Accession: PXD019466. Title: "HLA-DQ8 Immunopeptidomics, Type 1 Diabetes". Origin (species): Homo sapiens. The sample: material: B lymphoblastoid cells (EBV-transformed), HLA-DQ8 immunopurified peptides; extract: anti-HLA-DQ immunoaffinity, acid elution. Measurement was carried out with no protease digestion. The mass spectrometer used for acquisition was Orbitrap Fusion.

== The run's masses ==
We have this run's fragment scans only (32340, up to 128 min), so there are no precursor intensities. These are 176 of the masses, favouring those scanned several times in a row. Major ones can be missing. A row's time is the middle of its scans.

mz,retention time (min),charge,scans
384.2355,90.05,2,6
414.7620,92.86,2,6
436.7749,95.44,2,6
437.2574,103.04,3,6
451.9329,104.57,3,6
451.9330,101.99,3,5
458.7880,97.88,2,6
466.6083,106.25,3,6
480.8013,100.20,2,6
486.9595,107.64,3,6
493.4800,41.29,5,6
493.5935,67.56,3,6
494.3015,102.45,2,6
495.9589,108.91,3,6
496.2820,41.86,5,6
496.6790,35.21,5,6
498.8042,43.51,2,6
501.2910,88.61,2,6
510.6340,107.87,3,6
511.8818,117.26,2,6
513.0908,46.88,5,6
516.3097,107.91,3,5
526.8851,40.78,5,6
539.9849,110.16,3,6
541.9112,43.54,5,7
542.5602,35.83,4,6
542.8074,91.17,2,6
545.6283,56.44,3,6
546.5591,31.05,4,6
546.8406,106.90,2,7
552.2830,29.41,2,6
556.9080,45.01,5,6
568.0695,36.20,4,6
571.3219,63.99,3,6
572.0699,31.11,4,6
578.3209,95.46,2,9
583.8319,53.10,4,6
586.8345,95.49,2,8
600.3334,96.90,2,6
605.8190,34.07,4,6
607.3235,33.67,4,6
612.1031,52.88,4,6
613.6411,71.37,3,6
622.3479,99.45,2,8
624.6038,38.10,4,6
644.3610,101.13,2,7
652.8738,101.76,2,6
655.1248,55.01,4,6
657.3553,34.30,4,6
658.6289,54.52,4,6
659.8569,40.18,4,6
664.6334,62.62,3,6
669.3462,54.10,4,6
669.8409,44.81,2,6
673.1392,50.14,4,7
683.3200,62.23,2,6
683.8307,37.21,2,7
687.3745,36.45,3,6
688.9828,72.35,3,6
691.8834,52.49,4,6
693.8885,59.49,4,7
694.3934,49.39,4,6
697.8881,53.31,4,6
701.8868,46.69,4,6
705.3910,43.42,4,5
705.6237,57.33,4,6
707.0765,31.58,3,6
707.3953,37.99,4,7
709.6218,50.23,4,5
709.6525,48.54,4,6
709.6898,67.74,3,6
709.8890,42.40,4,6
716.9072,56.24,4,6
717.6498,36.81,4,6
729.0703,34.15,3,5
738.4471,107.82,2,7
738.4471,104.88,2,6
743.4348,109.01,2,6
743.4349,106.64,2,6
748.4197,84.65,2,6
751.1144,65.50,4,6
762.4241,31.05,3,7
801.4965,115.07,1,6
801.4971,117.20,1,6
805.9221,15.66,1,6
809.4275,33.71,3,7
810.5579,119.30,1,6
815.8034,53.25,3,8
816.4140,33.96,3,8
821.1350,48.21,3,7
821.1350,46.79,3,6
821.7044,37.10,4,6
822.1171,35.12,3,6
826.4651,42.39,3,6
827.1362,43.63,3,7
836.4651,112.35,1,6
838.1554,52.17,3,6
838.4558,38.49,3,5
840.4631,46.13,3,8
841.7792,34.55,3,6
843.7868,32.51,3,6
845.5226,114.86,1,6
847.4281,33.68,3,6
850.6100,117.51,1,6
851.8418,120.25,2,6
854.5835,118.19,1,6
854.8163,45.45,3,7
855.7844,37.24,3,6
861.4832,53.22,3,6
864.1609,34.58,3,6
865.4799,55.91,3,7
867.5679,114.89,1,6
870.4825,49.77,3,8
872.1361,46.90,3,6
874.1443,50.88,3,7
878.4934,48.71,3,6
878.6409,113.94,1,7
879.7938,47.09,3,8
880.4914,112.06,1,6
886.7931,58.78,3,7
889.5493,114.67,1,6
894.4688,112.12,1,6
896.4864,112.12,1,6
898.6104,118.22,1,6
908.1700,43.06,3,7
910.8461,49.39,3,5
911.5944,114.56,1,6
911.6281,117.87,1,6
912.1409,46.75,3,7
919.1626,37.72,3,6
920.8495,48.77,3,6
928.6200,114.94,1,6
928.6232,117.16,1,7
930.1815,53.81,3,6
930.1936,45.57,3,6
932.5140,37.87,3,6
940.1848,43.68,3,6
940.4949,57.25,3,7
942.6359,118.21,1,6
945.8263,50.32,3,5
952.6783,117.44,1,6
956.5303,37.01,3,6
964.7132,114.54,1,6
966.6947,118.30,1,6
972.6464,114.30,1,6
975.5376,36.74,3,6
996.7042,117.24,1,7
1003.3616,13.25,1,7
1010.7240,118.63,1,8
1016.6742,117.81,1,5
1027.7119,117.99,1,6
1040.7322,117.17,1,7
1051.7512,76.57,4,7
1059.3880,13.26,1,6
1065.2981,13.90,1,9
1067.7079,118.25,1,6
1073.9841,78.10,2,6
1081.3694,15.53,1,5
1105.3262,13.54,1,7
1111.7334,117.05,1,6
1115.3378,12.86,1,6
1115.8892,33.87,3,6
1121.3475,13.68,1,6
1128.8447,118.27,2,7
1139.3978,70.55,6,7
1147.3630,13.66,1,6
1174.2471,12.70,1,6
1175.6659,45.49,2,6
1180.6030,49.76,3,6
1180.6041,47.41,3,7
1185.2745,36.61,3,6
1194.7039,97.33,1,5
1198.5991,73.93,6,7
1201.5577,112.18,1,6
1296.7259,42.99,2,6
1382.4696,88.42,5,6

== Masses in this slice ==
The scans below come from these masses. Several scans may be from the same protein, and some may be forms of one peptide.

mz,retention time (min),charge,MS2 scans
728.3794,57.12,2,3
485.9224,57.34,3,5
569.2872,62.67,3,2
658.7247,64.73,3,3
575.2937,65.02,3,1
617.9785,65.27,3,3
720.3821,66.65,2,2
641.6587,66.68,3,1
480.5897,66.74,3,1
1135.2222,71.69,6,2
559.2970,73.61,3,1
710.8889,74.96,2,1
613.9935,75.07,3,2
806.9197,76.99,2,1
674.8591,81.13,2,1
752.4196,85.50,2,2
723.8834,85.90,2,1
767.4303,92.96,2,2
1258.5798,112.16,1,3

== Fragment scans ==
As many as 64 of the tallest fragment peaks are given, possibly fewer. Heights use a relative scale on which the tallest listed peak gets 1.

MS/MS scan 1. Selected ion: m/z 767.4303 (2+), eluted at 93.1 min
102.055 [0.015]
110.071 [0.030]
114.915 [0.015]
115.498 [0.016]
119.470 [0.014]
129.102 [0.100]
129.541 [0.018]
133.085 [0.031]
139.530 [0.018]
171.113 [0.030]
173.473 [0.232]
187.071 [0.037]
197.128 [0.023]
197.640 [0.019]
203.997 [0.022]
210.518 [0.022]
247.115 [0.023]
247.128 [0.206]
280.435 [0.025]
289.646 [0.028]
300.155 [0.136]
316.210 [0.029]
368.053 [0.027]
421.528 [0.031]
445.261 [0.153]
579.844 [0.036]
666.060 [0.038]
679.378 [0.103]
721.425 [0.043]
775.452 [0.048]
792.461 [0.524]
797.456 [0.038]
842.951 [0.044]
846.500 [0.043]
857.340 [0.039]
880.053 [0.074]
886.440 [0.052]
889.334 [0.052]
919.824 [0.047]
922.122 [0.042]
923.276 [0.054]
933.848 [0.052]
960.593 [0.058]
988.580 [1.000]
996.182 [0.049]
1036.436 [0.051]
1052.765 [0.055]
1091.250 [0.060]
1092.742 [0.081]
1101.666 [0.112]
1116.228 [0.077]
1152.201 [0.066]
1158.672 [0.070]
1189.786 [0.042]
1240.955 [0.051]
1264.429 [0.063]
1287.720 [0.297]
Peak identities:
mz,ion
247.128,y2 +ID
721.425,b8
792.461,b9 +A
988.580,b11 +PV
1101.666,b12 +I
1158.672,b13 +G
1287.720,b14 +E
171.113,int IG
187.071,int GE
197.128,int PV
300.155,int IGE
102.055,immonium E
Plausible peptides:
* IPLPSGVGAPVIGEID, 90%
Source protein: Coatomer subunit delta (ARCN1, P48444)

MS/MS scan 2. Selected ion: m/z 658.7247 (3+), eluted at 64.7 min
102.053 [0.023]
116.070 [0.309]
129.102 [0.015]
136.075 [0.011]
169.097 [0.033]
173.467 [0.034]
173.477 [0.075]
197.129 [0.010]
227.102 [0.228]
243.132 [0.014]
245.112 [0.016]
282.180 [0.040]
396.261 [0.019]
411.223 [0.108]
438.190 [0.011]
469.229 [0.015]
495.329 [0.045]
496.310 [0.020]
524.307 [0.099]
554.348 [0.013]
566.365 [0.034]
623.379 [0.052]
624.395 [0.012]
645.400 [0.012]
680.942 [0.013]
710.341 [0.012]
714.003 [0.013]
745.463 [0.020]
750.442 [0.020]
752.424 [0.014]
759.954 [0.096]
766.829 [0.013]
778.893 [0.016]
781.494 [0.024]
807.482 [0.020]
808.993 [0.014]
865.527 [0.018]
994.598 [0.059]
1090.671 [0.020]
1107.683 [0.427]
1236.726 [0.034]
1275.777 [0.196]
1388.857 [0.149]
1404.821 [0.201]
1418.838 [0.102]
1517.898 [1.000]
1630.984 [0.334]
Peak identities:
mz,ion
116.070,y1 +P
245.112,y2 +E
197.129,b2 +VP
396.261,b4 +AK
495.329,b5 +V
566.365,b6 +A
781.494,b8 +SK
994.598,b10 +NV
1107.683,b11 +I
554.348,b11(2+)
1275.777,b13 +PA
1388.857,b14 +L
1517.898,b15 +E
1630.984,b16 +L
865.527,b17(2+) +V
227.102,y2-18
752.424,y7-18
1090.671,b11-17
750.442,b15-18(2+)
807.482,b16-17(2+)
169.097,int PA
243.132,int LE
282.180,int IPA
411.223,int PALE
524.307,int PALEL
623.379,int PALELV
Plausible peptides:
* VPAKVASKNVIPALELVEP, 99%
Source protein: Prosaposin (PSAP, P07602)

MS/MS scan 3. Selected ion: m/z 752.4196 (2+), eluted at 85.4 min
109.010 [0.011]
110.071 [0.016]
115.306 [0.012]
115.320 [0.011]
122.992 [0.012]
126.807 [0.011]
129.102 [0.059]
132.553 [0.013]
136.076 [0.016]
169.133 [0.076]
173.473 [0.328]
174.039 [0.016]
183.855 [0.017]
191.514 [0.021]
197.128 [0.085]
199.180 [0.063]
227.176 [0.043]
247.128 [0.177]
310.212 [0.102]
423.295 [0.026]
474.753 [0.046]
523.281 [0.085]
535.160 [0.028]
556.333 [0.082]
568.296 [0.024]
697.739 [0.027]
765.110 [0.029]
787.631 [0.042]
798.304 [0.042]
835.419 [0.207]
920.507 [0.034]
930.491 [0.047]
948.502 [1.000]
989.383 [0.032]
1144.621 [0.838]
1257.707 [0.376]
Peak identities:
mz,ion
247.128,y2 +LD
556.333,y5 +PVI
835.419,b7
948.502,b8 +L
474.753,b8(2+)
523.281,b9(2+) +P
1144.621,b10 +V
1257.707,b11 +I
568.296,b5-17
930.491,b8-18
920.507,a8
169.133,int PV-28
197.128,int PV
199.180,int IL-28
227.176,int IL
310.212,int LPV
423.295,int LPVI
136.076,immonium Y
Plausible peptides:
* KEIVDSYLPVILD, 90%
Source protein: Prosaposin (PSAP, P07602)

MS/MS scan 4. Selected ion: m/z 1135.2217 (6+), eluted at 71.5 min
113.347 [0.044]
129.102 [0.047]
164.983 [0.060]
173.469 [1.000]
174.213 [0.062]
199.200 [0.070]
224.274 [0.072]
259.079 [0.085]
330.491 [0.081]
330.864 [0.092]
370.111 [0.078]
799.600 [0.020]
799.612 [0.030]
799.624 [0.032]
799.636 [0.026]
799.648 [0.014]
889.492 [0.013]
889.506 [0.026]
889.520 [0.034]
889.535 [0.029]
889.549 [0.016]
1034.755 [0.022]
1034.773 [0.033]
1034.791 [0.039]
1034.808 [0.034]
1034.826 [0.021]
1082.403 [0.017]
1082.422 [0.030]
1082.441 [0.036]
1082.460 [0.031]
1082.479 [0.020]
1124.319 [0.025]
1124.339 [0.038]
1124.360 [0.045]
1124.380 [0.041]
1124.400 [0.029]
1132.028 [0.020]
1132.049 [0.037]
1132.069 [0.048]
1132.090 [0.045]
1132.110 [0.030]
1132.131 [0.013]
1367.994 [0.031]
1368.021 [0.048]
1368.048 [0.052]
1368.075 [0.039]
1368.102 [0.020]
Peak identities: -
Plausible peptides: no confident match

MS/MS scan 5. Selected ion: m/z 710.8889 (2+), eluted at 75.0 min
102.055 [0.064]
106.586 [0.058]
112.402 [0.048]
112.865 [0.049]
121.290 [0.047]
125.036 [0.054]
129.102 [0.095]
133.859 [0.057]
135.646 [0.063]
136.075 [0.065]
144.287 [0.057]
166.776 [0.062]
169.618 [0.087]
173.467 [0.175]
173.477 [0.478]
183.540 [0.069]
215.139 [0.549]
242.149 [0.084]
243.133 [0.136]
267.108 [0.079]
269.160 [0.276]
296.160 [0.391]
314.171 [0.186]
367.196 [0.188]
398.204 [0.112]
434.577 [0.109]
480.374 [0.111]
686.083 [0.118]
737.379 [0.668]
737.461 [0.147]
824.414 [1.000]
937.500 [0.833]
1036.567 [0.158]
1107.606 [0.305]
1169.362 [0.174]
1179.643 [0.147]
Peak identities:
mz,ion
269.160,y2 +HL
398.204,y3 +E
737.379,y6 +PEL
824.414,y7 +S
937.500,y8 +I
1036.567,y9 +V
1107.606,y10 +A
243.133,b2 +EI
314.171,b3 +A
296.160,b3-18
367.196,b4-18
102.055,a1
215.139,a2
242.149,int AAV
267.108,int EH
Plausible peptides:
* EIAAVISPELEHL, 99%
Source protein: E3 ubiquitin-protein ligase RNF213 (RNF213, Q63HN8)

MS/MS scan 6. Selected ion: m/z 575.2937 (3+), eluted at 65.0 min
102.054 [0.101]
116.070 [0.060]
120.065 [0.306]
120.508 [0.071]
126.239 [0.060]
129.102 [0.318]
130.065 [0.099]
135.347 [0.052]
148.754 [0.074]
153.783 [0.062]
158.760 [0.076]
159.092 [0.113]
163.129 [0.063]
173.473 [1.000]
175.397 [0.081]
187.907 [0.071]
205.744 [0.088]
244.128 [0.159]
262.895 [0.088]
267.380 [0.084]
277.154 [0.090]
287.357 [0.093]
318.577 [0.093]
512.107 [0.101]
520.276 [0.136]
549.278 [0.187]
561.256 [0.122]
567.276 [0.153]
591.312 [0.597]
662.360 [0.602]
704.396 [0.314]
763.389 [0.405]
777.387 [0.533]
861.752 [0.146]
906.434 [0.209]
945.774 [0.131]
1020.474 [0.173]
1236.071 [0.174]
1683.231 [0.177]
Peak identities:
mz,ion
120.065,y1 +T
549.278,y4 +RSW
662.360,y5 +L
777.387,y6 +D
906.434,y7 +E
1020.474,y8 +N
567.276,y9(2+) +L
244.128,b2 +KD
520.276,b4 +YI
591.312,b5 +A
704.396,b6 +L
102.054,y1-18
277.154,int YI
159.092,immonium W
Plausible peptides:
* KDYIALNEDLRSWT, 50%
* KDYLALNEDLRSWT, 50%
The sequence fits with Ile and with Leu.
Source protein: HLA class I histocompatibility antigen, B alpha chain (HLA-B, P01889) (or a close relative)

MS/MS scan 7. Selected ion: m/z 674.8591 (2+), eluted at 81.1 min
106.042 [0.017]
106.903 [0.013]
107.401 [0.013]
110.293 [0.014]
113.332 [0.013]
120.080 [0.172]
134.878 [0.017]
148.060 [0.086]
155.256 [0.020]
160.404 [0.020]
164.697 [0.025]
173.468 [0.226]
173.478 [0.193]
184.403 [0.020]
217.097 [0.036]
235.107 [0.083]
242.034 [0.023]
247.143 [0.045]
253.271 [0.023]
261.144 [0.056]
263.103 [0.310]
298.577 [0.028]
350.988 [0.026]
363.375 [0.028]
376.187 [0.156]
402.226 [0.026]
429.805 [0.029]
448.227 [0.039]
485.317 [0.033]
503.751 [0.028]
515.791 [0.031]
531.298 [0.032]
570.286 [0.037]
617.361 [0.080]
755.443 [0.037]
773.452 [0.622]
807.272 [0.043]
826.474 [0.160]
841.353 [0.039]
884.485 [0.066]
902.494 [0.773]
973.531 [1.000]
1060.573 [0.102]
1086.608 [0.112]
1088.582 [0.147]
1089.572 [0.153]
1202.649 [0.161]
Peak identities:
mz,ion
148.060,y1 +E
261.144,y2 +L
617.361,y5 +RTV
773.452,y7 +GV
902.494,y8 +E
973.531,y9 +A
1086.608,y10 +I
263.103,b2 +FD
376.187,b3 +I
1088.582,b10
755.443,y7-18
884.485,y8-18
235.107,a2
1060.573,a10
120.080,immonium F
Plausible peptides:
* FDIAEGVRTVLE, 99%
Source protein: 2'-5'-oligoadenylate synthase 2 (OAS2, P29728)

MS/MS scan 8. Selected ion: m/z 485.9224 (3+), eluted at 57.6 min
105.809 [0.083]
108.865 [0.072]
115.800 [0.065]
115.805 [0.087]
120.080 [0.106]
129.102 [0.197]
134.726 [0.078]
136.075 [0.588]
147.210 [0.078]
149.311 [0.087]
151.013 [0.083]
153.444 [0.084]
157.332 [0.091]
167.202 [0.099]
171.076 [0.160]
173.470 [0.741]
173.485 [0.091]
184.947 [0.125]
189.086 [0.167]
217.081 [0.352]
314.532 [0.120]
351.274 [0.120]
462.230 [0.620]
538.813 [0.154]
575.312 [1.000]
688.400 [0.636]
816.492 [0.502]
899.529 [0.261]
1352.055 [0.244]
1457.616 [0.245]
Peak identities:
mz,ion
462.230,y4
575.312,y5 +L
688.400,y6 +I
816.492,y7 +K
538.813,y9(2+) +LM(+15.99)
217.081,b2 +TD
899.529,y8-64
189.086,a2
136.075,immonium Y
Plausible peptides:
* TDYLM(+15.99)KILTERG, 99%
Source protein: Actin, cytoplasmic 1 (ACTB, P60709) (or a close relative)

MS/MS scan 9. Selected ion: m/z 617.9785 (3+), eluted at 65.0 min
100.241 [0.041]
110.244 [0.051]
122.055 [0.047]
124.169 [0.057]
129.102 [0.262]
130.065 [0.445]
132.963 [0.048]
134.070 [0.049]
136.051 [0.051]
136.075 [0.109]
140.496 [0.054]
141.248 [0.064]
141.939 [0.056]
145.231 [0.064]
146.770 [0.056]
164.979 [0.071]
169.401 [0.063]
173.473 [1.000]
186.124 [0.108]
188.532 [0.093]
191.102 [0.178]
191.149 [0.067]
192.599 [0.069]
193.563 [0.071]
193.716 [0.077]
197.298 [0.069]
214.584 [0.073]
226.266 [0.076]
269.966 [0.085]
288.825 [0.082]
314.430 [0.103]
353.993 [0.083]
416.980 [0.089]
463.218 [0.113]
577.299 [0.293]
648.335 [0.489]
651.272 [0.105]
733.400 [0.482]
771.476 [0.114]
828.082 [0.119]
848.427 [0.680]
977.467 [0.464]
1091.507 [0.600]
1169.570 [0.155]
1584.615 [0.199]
Peak identities:
mz,ion
191.102,y2 +TA
733.400,y6
848.427,y7 +D
977.467,y8 +E
1091.507,y9 +N
186.124,b2 +GK
577.299,b5 +DYI
648.335,b6 +A
463.218,int DYIA
136.075,immonium Y
Plausible peptides:
* GKDYIALNEDLRSWTA, 50%
* GKDYLALNEDLRSWTA, 50%
The sequence fits with Ile and with Leu.
Source protein: HLA class I histocompatibility antigen, B alpha chain (HLA-B, P01889) (or a close relative)

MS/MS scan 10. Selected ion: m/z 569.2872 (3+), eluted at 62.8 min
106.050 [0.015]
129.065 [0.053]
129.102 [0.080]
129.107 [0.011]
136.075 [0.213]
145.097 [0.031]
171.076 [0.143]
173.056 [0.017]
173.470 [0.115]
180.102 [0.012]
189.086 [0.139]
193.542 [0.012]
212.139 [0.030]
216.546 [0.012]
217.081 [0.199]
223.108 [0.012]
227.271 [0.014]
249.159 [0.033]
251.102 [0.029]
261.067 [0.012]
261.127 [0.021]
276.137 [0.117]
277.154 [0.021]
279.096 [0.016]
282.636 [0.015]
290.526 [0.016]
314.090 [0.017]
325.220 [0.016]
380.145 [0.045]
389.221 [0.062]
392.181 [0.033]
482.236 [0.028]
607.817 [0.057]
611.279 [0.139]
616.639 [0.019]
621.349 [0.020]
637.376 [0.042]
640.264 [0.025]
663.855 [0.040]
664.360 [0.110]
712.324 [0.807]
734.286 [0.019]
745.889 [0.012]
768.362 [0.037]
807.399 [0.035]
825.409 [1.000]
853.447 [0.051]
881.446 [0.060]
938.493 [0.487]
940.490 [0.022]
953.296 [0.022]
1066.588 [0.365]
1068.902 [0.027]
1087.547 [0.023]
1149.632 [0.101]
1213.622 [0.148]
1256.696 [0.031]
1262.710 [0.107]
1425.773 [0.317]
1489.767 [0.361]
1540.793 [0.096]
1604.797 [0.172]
Compared with scan 8, the neutral mass is about 250.09 Da heavier. Shared peaks include that scan's b2. Moved by the same mass, divided by the ion's charge: scan 8's y4 to 712.324 (y6 here), y5 to 825.409 (y7 here), y6 to 938.493 (y8 here), y7 to 1066.588 (y9 here), y9(2+) to 663.855 (y11(2+) here).
Peak identities:
mz,ion
106.050,y1 +S
482.236,y4 +RGY
611.279,y5 +E
712.324,y6 +T
825.409,y7 +L
938.493,y8 +I
1066.588,y9 +K
1213.622,y10 +M(+15.99)
663.855,y11(2+) +L
1489.767,y12 +Y
1604.797,y13 +D
217.081,b2 +TD
380.145,b3 +Y
640.264,b5 +LM(+15.99)
768.362,b6 +K
881.446,b7 +I
251.102,y2-18
807.399,y7-18
1149.632,y10-64
1262.710,y11-64
1425.773,y12-64
1540.793,y13-64
189.086,a2
853.447,a7
249.159,int YL-28
261.127,int LM(+15.99)
276.137,int M(+15.99)K
277.154,int YL
279.096,int DY
389.221,int LM(+15.99)K
392.181,int DYL
136.075,immonium Y
Plausible peptides:
* TDYLM(+15.99)KILTERGYS, 99%
Source protein: Actin, cytoplasmic 1 (ACTB, P60709) (or a close relative)

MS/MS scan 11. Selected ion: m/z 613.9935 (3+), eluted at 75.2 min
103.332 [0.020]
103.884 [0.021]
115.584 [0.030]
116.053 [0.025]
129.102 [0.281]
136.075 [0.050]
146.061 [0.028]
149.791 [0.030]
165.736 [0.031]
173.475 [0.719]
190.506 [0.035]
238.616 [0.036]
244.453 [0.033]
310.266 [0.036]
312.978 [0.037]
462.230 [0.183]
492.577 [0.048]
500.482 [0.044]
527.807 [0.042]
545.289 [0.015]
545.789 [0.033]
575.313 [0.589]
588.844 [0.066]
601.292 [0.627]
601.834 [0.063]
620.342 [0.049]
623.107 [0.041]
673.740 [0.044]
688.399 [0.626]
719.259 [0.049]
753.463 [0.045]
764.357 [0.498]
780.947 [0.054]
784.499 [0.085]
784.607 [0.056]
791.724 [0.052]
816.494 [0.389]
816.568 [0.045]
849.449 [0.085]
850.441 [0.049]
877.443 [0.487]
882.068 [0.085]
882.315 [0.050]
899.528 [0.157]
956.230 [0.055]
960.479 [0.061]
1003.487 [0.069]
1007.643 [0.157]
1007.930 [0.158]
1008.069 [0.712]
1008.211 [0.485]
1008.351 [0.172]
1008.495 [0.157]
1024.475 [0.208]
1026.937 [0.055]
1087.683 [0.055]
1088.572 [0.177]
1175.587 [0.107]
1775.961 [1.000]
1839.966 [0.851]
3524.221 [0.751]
Relative to scan 8, the neutral mass is about 384.21 Da heavier. The peaks in common include scan 8's y4, y5, y6 and y7. Shifted by that mass: scan 8's b2 to 601.292 (b5 here).
Peak identities:
mz,ion
462.230,y4
575.313,y5 +L
688.399,y6 +I
816.494,y7 +K
620.342,y10(2+) +YLM(+15.99)
601.292,b5
764.357,b6 +Y
877.443,b7 +L
1024.475,b8 +M(+15.99)
899.528,y8-64
960.479,b8-64
1088.572,b9-64
849.449,a7
1839.966,parent
136.075,immonium Y
Plausible peptides:
* RDLTDYLM(+15.99)KILTERG, 99%
Source protein: Actin, cytoplasmic 1 (ACTB, P60709) (or a close relative)

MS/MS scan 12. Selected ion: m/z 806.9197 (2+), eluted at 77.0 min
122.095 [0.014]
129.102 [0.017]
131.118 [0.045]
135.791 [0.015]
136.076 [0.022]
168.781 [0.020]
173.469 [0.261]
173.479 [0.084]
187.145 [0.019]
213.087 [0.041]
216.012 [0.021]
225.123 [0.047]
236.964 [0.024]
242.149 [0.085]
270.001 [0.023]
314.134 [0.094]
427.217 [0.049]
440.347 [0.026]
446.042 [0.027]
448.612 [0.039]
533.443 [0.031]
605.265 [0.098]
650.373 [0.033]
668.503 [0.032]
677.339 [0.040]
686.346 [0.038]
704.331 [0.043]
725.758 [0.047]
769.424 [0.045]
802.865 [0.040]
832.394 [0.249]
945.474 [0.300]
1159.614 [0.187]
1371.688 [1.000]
Peak identities:
mz,ion
605.265,y4
704.331,y5 +V
832.394,y6 +Q
945.474,y7 +I
1159.614,y9 +TI
1371.688,y11 +PD
686.346,y11(2+)
242.149,b2 +IQ
677.339,y11-18(2+)
225.123,b2-17
213.087,int PD
314.134,int PDT
427.217,int PDTI
Plausible peptides:
* IQPDTIIQVWRED, 99%
Source protein: Beta-hexosaminidase subunit alpha (HEXA, P06865)

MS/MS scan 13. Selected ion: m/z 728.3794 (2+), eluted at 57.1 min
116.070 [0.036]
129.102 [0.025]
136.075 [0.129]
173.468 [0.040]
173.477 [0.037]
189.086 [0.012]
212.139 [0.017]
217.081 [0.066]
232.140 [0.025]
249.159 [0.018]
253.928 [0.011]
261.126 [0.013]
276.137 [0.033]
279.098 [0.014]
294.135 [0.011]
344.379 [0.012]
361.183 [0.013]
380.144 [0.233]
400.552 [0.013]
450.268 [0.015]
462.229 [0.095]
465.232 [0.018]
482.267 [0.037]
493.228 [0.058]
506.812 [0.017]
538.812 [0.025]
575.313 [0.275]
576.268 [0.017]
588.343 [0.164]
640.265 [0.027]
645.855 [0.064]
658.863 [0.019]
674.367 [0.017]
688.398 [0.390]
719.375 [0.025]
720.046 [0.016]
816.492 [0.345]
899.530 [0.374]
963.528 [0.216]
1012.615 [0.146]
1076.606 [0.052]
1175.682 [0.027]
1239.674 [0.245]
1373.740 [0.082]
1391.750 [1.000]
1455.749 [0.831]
Same neutral mass as scan 8, at another charge and at about the same time. Recurring here: that scan's b2, y4, y5, y6, y7 and y9(2+).
Peak identities:
mz,ion
232.140,y2 +RG
361.183,y3 +E
462.229,y4 +T
575.313,y5 +L
688.398,y6 +I
816.492,y7 +K
963.528,y8 +M(+15.99)
482.267,y8(2+)
1076.606,y9 +L
538.812,y9(2+)
1239.674,y10 +Y
217.081,b2 +TD
380.144,b3 +Y
493.228,b4 +L
640.265,b5 +M(+15.99)
899.530,y8-64
450.268,y8-64(2+)
1012.615,y9-64
506.812,y9-64(2+)
1175.682,y10-64
576.268,b5-64
189.086,a2
465.232,a4
719.375,parent-18(2+)
1455.749,parent
261.126,int LM(+15.99)
276.137,int M(+15.99)K
279.098,int DY
136.075,immonium Y
Plausible peptides:
* TDYLM(+15.99)KILTERG, 99%
Source protein: Actin, cytoplasmic 1 (ACTB, P60709) (or a close relative)

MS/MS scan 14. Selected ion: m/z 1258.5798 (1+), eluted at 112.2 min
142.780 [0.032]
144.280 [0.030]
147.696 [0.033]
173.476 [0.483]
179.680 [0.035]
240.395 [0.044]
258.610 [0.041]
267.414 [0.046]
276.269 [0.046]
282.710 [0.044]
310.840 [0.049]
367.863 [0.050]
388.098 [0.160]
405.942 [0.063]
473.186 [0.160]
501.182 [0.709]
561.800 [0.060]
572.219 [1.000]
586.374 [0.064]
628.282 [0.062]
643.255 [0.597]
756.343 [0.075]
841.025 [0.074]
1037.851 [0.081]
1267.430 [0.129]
Peak identities:
mz,ion
388.098,b3 +(+42.01)-DDD
501.182,b4 +I
572.219,b5 +A
643.255,b6 +A
756.343,b7 +L
473.186,a4
Plausible peptides:
* (+42.01)-DDDIAALVVDNG, 90%
Source protein: Actin, cytoplasmic 1 (ACTB, P60709)

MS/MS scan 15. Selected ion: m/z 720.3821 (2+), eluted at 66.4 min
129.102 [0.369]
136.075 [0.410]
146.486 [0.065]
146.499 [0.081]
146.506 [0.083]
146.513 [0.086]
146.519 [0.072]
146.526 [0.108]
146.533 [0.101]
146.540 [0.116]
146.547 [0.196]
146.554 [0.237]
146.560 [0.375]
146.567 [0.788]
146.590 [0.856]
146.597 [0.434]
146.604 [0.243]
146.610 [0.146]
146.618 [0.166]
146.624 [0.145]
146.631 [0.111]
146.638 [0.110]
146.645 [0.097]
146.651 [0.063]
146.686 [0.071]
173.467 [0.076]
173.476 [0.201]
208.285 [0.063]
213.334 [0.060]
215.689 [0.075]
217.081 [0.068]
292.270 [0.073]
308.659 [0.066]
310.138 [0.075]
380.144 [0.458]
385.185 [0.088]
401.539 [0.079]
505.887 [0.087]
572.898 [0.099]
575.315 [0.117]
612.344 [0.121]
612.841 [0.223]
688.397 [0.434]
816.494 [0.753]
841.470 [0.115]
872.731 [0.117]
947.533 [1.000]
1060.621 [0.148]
Compared with scan 13, the neutral mass is about 15.99 Da lighter. The peaks in common include that scan's b2, b3, y5, y6 and y7. Moved by the same mass: that scan's y8 to 947.533, y9 to 1060.621.
Peak identities:
mz,ion
575.315,y5
688.397,y6 +I
816.494,y7 +K
947.533,y8 +M
1060.621,y9 +L
612.344,y10(2+) +Y
217.081,b2 +TD
380.144,b3 +Y
136.075,immonium Y
Plausible peptides:
* TDYLMKILTERG, 99%
Source protein: Actin, cytoplasmic 1 (ACTB, P60709) (or a close relative)

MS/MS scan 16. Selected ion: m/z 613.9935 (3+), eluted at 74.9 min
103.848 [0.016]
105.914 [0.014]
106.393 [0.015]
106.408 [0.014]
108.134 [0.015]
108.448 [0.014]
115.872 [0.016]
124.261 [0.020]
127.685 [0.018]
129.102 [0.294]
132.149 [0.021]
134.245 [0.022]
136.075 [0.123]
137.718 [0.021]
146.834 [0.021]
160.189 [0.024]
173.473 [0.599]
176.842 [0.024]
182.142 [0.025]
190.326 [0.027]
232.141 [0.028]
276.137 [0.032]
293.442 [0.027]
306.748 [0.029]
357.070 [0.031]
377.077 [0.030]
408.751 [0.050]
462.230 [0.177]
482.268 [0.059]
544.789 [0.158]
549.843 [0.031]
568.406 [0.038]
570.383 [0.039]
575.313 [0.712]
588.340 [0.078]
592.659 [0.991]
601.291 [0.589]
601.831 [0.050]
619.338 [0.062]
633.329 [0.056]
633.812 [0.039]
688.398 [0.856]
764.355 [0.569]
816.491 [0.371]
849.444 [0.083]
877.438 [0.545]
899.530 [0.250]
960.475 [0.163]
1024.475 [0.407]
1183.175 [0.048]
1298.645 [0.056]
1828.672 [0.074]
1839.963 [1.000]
Same precursor as scan 11 and at about the same time. The peaks in common include that scan's b5, b6, b7, b8, y4, y5, y6 and y7.
Peak identities:
mz,ion
232.141,y2 +RG
462.230,y4 +TE
575.313,y5 +L
688.398,y6 +I
816.491,y7 +K
408.751,y7(2+)
482.268,y8(2+) +M(+15.99)
601.291,b5
764.355,b6 +Y
877.438,b7 +L
1024.475,b8 +M(+15.99)
633.329,b10(2+) +KI
899.530,y8-64
960.475,b8-64
849.444,a7
592.659,parent-64(3+)
1839.963,parent
276.137,int M(+15.99)K
136.075,immonium Y
Plausible peptides:
* RDLTDYLM(+15.99)KILTERG, 99%
Source protein: Actin, cytoplasmic 1 (ACTB, P60709) (or a close relative)

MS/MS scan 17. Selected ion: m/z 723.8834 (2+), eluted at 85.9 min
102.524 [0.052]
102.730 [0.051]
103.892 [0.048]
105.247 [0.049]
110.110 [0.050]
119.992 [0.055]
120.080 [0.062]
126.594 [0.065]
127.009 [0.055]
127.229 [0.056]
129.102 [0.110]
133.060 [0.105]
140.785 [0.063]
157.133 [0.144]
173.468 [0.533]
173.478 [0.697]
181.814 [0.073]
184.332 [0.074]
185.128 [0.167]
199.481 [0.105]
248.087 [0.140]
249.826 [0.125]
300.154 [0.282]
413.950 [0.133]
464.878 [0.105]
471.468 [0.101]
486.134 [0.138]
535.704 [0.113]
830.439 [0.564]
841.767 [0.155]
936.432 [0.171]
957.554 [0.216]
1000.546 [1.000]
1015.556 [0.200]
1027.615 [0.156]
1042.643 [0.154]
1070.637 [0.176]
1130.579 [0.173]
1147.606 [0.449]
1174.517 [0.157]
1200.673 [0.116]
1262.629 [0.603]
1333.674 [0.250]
Peak identities:
mz,ion
133.060,y1 +N
248.087,y2 +D
830.439,y7
1000.546,y9 +GL
1147.606,y10 +F
1262.629,y11 +D
1333.674,y12 +A
185.128,b2 +IA
300.154,b3 +D
957.554,b9
1070.637,b10 +I
1130.579,y10-17
157.133,a2
1042.643,a10
120.080,immonium F
Plausible peptides:
* IADFGLARLIEDN, 99%
Source protein: Tyrosine-protein kinase Yes (YES1, P07947) (or a close relative)

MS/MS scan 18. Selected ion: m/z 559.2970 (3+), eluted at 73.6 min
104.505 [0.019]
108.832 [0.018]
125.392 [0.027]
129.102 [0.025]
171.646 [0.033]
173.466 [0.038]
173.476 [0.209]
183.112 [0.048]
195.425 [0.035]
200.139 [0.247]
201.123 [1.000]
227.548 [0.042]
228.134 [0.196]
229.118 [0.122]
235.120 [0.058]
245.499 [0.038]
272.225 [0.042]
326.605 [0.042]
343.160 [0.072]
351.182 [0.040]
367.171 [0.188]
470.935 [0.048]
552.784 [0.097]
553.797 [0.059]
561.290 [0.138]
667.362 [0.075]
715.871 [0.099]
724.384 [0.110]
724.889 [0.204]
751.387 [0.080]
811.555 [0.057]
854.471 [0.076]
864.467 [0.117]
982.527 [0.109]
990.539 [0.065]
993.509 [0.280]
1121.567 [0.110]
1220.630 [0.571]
Peak identities:
mz,ion
367.171,y3 +PHN
751.387,y6 +ERV
864.467,y7 +L
993.509,y8 +E
1121.567,y9 +Q
561.290,y9(2+)
1220.630,y10 +V
667.362,y11(2+) +I
724.384,y12(2+) +N
229.118,b2 +DI
343.160,b3 +N
715.871,y12-17(2+)
201.123,a2
200.139,int IN-28
228.134,int IN
235.120,int PH
Plausible peptides:
* DINIVQELERVPHN, 99%
Source protein: Next to BRCA1 gene 1 protein (NBR1, Q14596)

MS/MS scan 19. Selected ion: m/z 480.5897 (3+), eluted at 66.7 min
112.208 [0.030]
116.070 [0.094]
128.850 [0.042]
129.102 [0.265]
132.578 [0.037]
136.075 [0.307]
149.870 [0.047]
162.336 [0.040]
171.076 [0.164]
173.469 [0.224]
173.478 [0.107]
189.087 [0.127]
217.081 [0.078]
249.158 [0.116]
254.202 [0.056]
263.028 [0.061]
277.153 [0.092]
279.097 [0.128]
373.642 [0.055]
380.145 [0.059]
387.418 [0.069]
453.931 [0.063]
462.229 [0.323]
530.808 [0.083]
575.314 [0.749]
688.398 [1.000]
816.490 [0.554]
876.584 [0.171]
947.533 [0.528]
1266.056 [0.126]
The same neutral mass as scan 15, in a different charge state and at about the same time. Shared peaks include that scan's b2, b3, y5, y6, y7 and y8.
Peak identities:
mz,ion
462.229,y4
575.314,y5 +L
688.398,y6 +I
816.490,y7 +K
947.533,y8 +M
530.808,y9(2+) +L
217.081,b2 +TD
380.145,b3 +Y
189.087,a2
249.158,int YL-28
277.153,int YL
279.097,int DY
136.075,immonium Y
Plausible peptides:
* TDYLMKILTERG, 99%
Source protein: Actin, cytoplasmic 1 (ACTB, P60709) (or a close relative)

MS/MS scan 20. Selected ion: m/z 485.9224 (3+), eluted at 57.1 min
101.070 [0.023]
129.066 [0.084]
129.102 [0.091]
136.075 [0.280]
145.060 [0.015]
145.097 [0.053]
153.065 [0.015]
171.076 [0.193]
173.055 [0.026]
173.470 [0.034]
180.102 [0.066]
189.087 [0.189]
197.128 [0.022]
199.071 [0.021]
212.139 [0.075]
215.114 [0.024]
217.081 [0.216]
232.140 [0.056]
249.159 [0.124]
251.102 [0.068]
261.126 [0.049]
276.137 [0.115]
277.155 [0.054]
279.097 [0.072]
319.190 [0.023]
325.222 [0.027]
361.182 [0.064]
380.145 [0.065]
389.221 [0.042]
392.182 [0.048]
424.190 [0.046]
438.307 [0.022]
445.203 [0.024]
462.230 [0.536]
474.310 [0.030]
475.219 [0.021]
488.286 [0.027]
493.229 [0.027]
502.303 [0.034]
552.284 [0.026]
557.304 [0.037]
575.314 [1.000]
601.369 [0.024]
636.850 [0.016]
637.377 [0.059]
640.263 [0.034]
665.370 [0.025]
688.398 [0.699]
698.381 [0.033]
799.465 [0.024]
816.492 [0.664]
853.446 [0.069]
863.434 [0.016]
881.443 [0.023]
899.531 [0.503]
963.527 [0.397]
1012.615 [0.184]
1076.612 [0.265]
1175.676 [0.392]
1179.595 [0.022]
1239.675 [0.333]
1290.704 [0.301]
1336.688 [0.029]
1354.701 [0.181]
Same precursor as scan 8. Recurring here: that scan's b2, y4, y5, y6 and y7.
Peak identities:
mz,ion
232.140,y2 +RG
361.182,y3 +E
462.230,y4 +T
575.314,y5 +L
688.398,y6 +I
816.492,y7 +K
963.527,y8 +M(+15.99)
1076.612,y9 +L
1239.675,y10 +Y
1354.701,y11 +D
217.081,b2 +TD
380.145,b3 +Y
493.229,b4 +L
640.263,b5 +M(+15.99)
881.443,b7 +KI
215.114,y2-17
445.203,y4-17
557.304,y5-18
799.465,y7-17
899.531,y8-64
1012.615,y9-64
1175.676,y10-64
1290.704,y11-64
1336.688,y11-18
199.071,b2-18
475.219,b4-18
863.434,b7-18
189.087,a2
853.446,a7
249.159,int YL-28
251.102,int DY-28
261.126,int LM(+15.99)
276.137,int M(+15.99)K
277.155,int YL
279.097,int DY
389.221,int LM(+15.99)K
392.182,int DYL
424.190,int YLM(+15.99)
502.303,int LM(+15.99)KI
552.284,int YLM(+15.99)K
136.075,immonium Y
Plausible peptides:
* TDYLM(+15.99)KILTERG, 99%
Source protein: Actin, cytoplasmic 1 (ACTB, P60709) (or a close relative)

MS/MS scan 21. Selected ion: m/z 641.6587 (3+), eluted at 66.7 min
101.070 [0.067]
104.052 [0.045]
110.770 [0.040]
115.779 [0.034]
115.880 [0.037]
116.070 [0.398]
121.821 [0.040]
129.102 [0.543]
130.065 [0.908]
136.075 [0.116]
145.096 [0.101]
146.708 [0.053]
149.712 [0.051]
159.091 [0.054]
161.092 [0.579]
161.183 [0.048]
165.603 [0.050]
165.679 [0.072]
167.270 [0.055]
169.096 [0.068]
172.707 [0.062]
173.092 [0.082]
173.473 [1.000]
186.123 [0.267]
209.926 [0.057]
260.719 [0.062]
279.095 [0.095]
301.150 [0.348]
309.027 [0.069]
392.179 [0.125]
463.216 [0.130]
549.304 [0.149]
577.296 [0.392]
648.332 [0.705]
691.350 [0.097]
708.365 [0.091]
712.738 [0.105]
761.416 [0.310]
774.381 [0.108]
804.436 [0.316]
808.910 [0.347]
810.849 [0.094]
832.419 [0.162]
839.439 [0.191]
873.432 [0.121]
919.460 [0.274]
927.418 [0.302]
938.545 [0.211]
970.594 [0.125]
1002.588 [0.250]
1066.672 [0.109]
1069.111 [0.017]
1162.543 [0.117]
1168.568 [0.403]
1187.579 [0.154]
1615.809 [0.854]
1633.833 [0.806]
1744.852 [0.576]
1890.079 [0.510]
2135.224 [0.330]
Peak identities:
mz,ion
161.092,y2 +AA
691.350,y6
804.436,y7 +L
919.460,y8 +D
1162.543,y10 +NE
186.123,b2 +GK
301.150,b3 +D
577.296,b5 +YI
648.332,b6 +A
761.416,b7 +L
169.096,b2-17
1744.852,b15-18
873.432,b15-17(2+)
549.304,a5
392.179,int DYI
463.216,int DYIA
136.075,immonium Y
159.091,immonium W
Plausible peptides:
* GKDYIALNEDLRSWTAA, 50%
* GKDYLALNEDLRSWTAA, 50%
The sequence fits with Ile and with Leu.
Source protein: HLA class I histocompatibility antigen, B alpha chain (HLA-B, P01889) (or a close relative)

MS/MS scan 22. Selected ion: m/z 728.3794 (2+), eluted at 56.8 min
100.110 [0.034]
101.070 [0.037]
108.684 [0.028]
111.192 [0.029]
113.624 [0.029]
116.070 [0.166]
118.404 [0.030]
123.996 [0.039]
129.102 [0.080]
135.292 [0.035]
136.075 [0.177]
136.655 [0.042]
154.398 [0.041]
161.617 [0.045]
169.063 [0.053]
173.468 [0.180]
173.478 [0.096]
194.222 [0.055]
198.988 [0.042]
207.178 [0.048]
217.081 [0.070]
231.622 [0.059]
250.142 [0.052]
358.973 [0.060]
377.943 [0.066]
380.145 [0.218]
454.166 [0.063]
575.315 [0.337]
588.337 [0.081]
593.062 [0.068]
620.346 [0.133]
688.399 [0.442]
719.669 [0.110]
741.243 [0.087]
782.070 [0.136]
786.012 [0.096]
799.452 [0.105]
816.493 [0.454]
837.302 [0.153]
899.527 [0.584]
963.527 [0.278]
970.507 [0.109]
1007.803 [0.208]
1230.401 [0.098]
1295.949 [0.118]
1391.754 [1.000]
Same precursor as scan 13 and at about the same time. Shared peaks include that scan's b2, b3, y5, y6, y7 and y8.
Peak identities:
mz,ion
575.315,y5
688.399,y6 +I
816.493,y7 +K
963.527,y8 +M(+15.99)
620.346,y10(2+) +YL
217.081,b2 +TD
380.145,b3 +Y
899.527,y8-64
136.075,immonium Y
Plausible peptides:
* TDYLM(+15.99)KILTERG, 99%
Source protein: Actin, cytoplasmic 1 (ACTB, P60709) (or a close relative)

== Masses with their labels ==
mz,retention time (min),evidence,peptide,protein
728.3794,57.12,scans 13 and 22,TDYLM(+15.99)KILTERG,ACTB (or a close relative)
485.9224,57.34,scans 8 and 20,TDYLM(+15.99)KILTERG,ACTB (or a close relative)
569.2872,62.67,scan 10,TDYLM(+15.99)KILTERGYS,ACTB (or a close relative)
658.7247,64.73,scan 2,VPAKVASKNVIPALELVEP,PSAP
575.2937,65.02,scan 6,KDYIALNEDLRSWT (I or L uncertain),HLA-B (or a close relative)
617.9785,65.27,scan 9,GKDYIALNEDLRSWTA (I or L uncertain),HLA-B (or a close relative)
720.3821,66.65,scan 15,TDYLMKILTERG,ACTB (or a close relative)
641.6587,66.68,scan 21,GKDYIALNEDLRSWTAA (I or L uncertain),HLA-B (or a close relative)
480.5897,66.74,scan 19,TDYLMKILTERG,ACTB (or a close relative)
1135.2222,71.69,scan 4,unknown,-
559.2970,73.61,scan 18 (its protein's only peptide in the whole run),DINIVQELERVPHN,NBR1 (rests on one peptide)
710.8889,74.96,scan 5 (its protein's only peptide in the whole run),EIAAVISPELEHL,RNF213 (rests on one peptide)
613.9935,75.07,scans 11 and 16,RDLTDYLM(+15.99)KILTERG,ACTB (or a close relative)
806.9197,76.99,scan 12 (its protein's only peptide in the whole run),IQPDTIIQVWRED,HEXA (rests on one peptide)
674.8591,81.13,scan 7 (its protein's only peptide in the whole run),FDIAEGVRTVLE,OAS2 (rests on one peptide)
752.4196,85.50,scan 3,KEIVDSYLPVILD,PSAP
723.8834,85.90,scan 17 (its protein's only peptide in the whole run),IADFGLARLIEDN,YES1 (or a close relative) (rests on one peptide)
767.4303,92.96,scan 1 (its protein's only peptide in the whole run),IPLPSGVGAPVIGEID,ARCN1 (rests on one peptide)
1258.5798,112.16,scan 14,(+42.01)-DDDIAALVVDNG,ACTB

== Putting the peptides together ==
- Scans 2 and 3: 2 peptides of Prosaposin (PSAP, P07602). These scans cover residues 107-119 and 283-301 of its 524 residues.
- Scans 6, 9 and 21: 3 peptides of HLA class I histocompatibility antigen, B alpha chain (HLA-B, P01889). These scans cover residues 144-160 of its 362 residues. Each could also come from a close relative.
- Scans 8, 10, 11, 13, 14, 15, 16, 19, 20 and 22: 4 peptides of Actin, cytoplasmic 1 (ACTB, P60709). These scans cover residues 2-13 and 183-199 of its 375 residues. 3 of the peptides could also come from a close relative.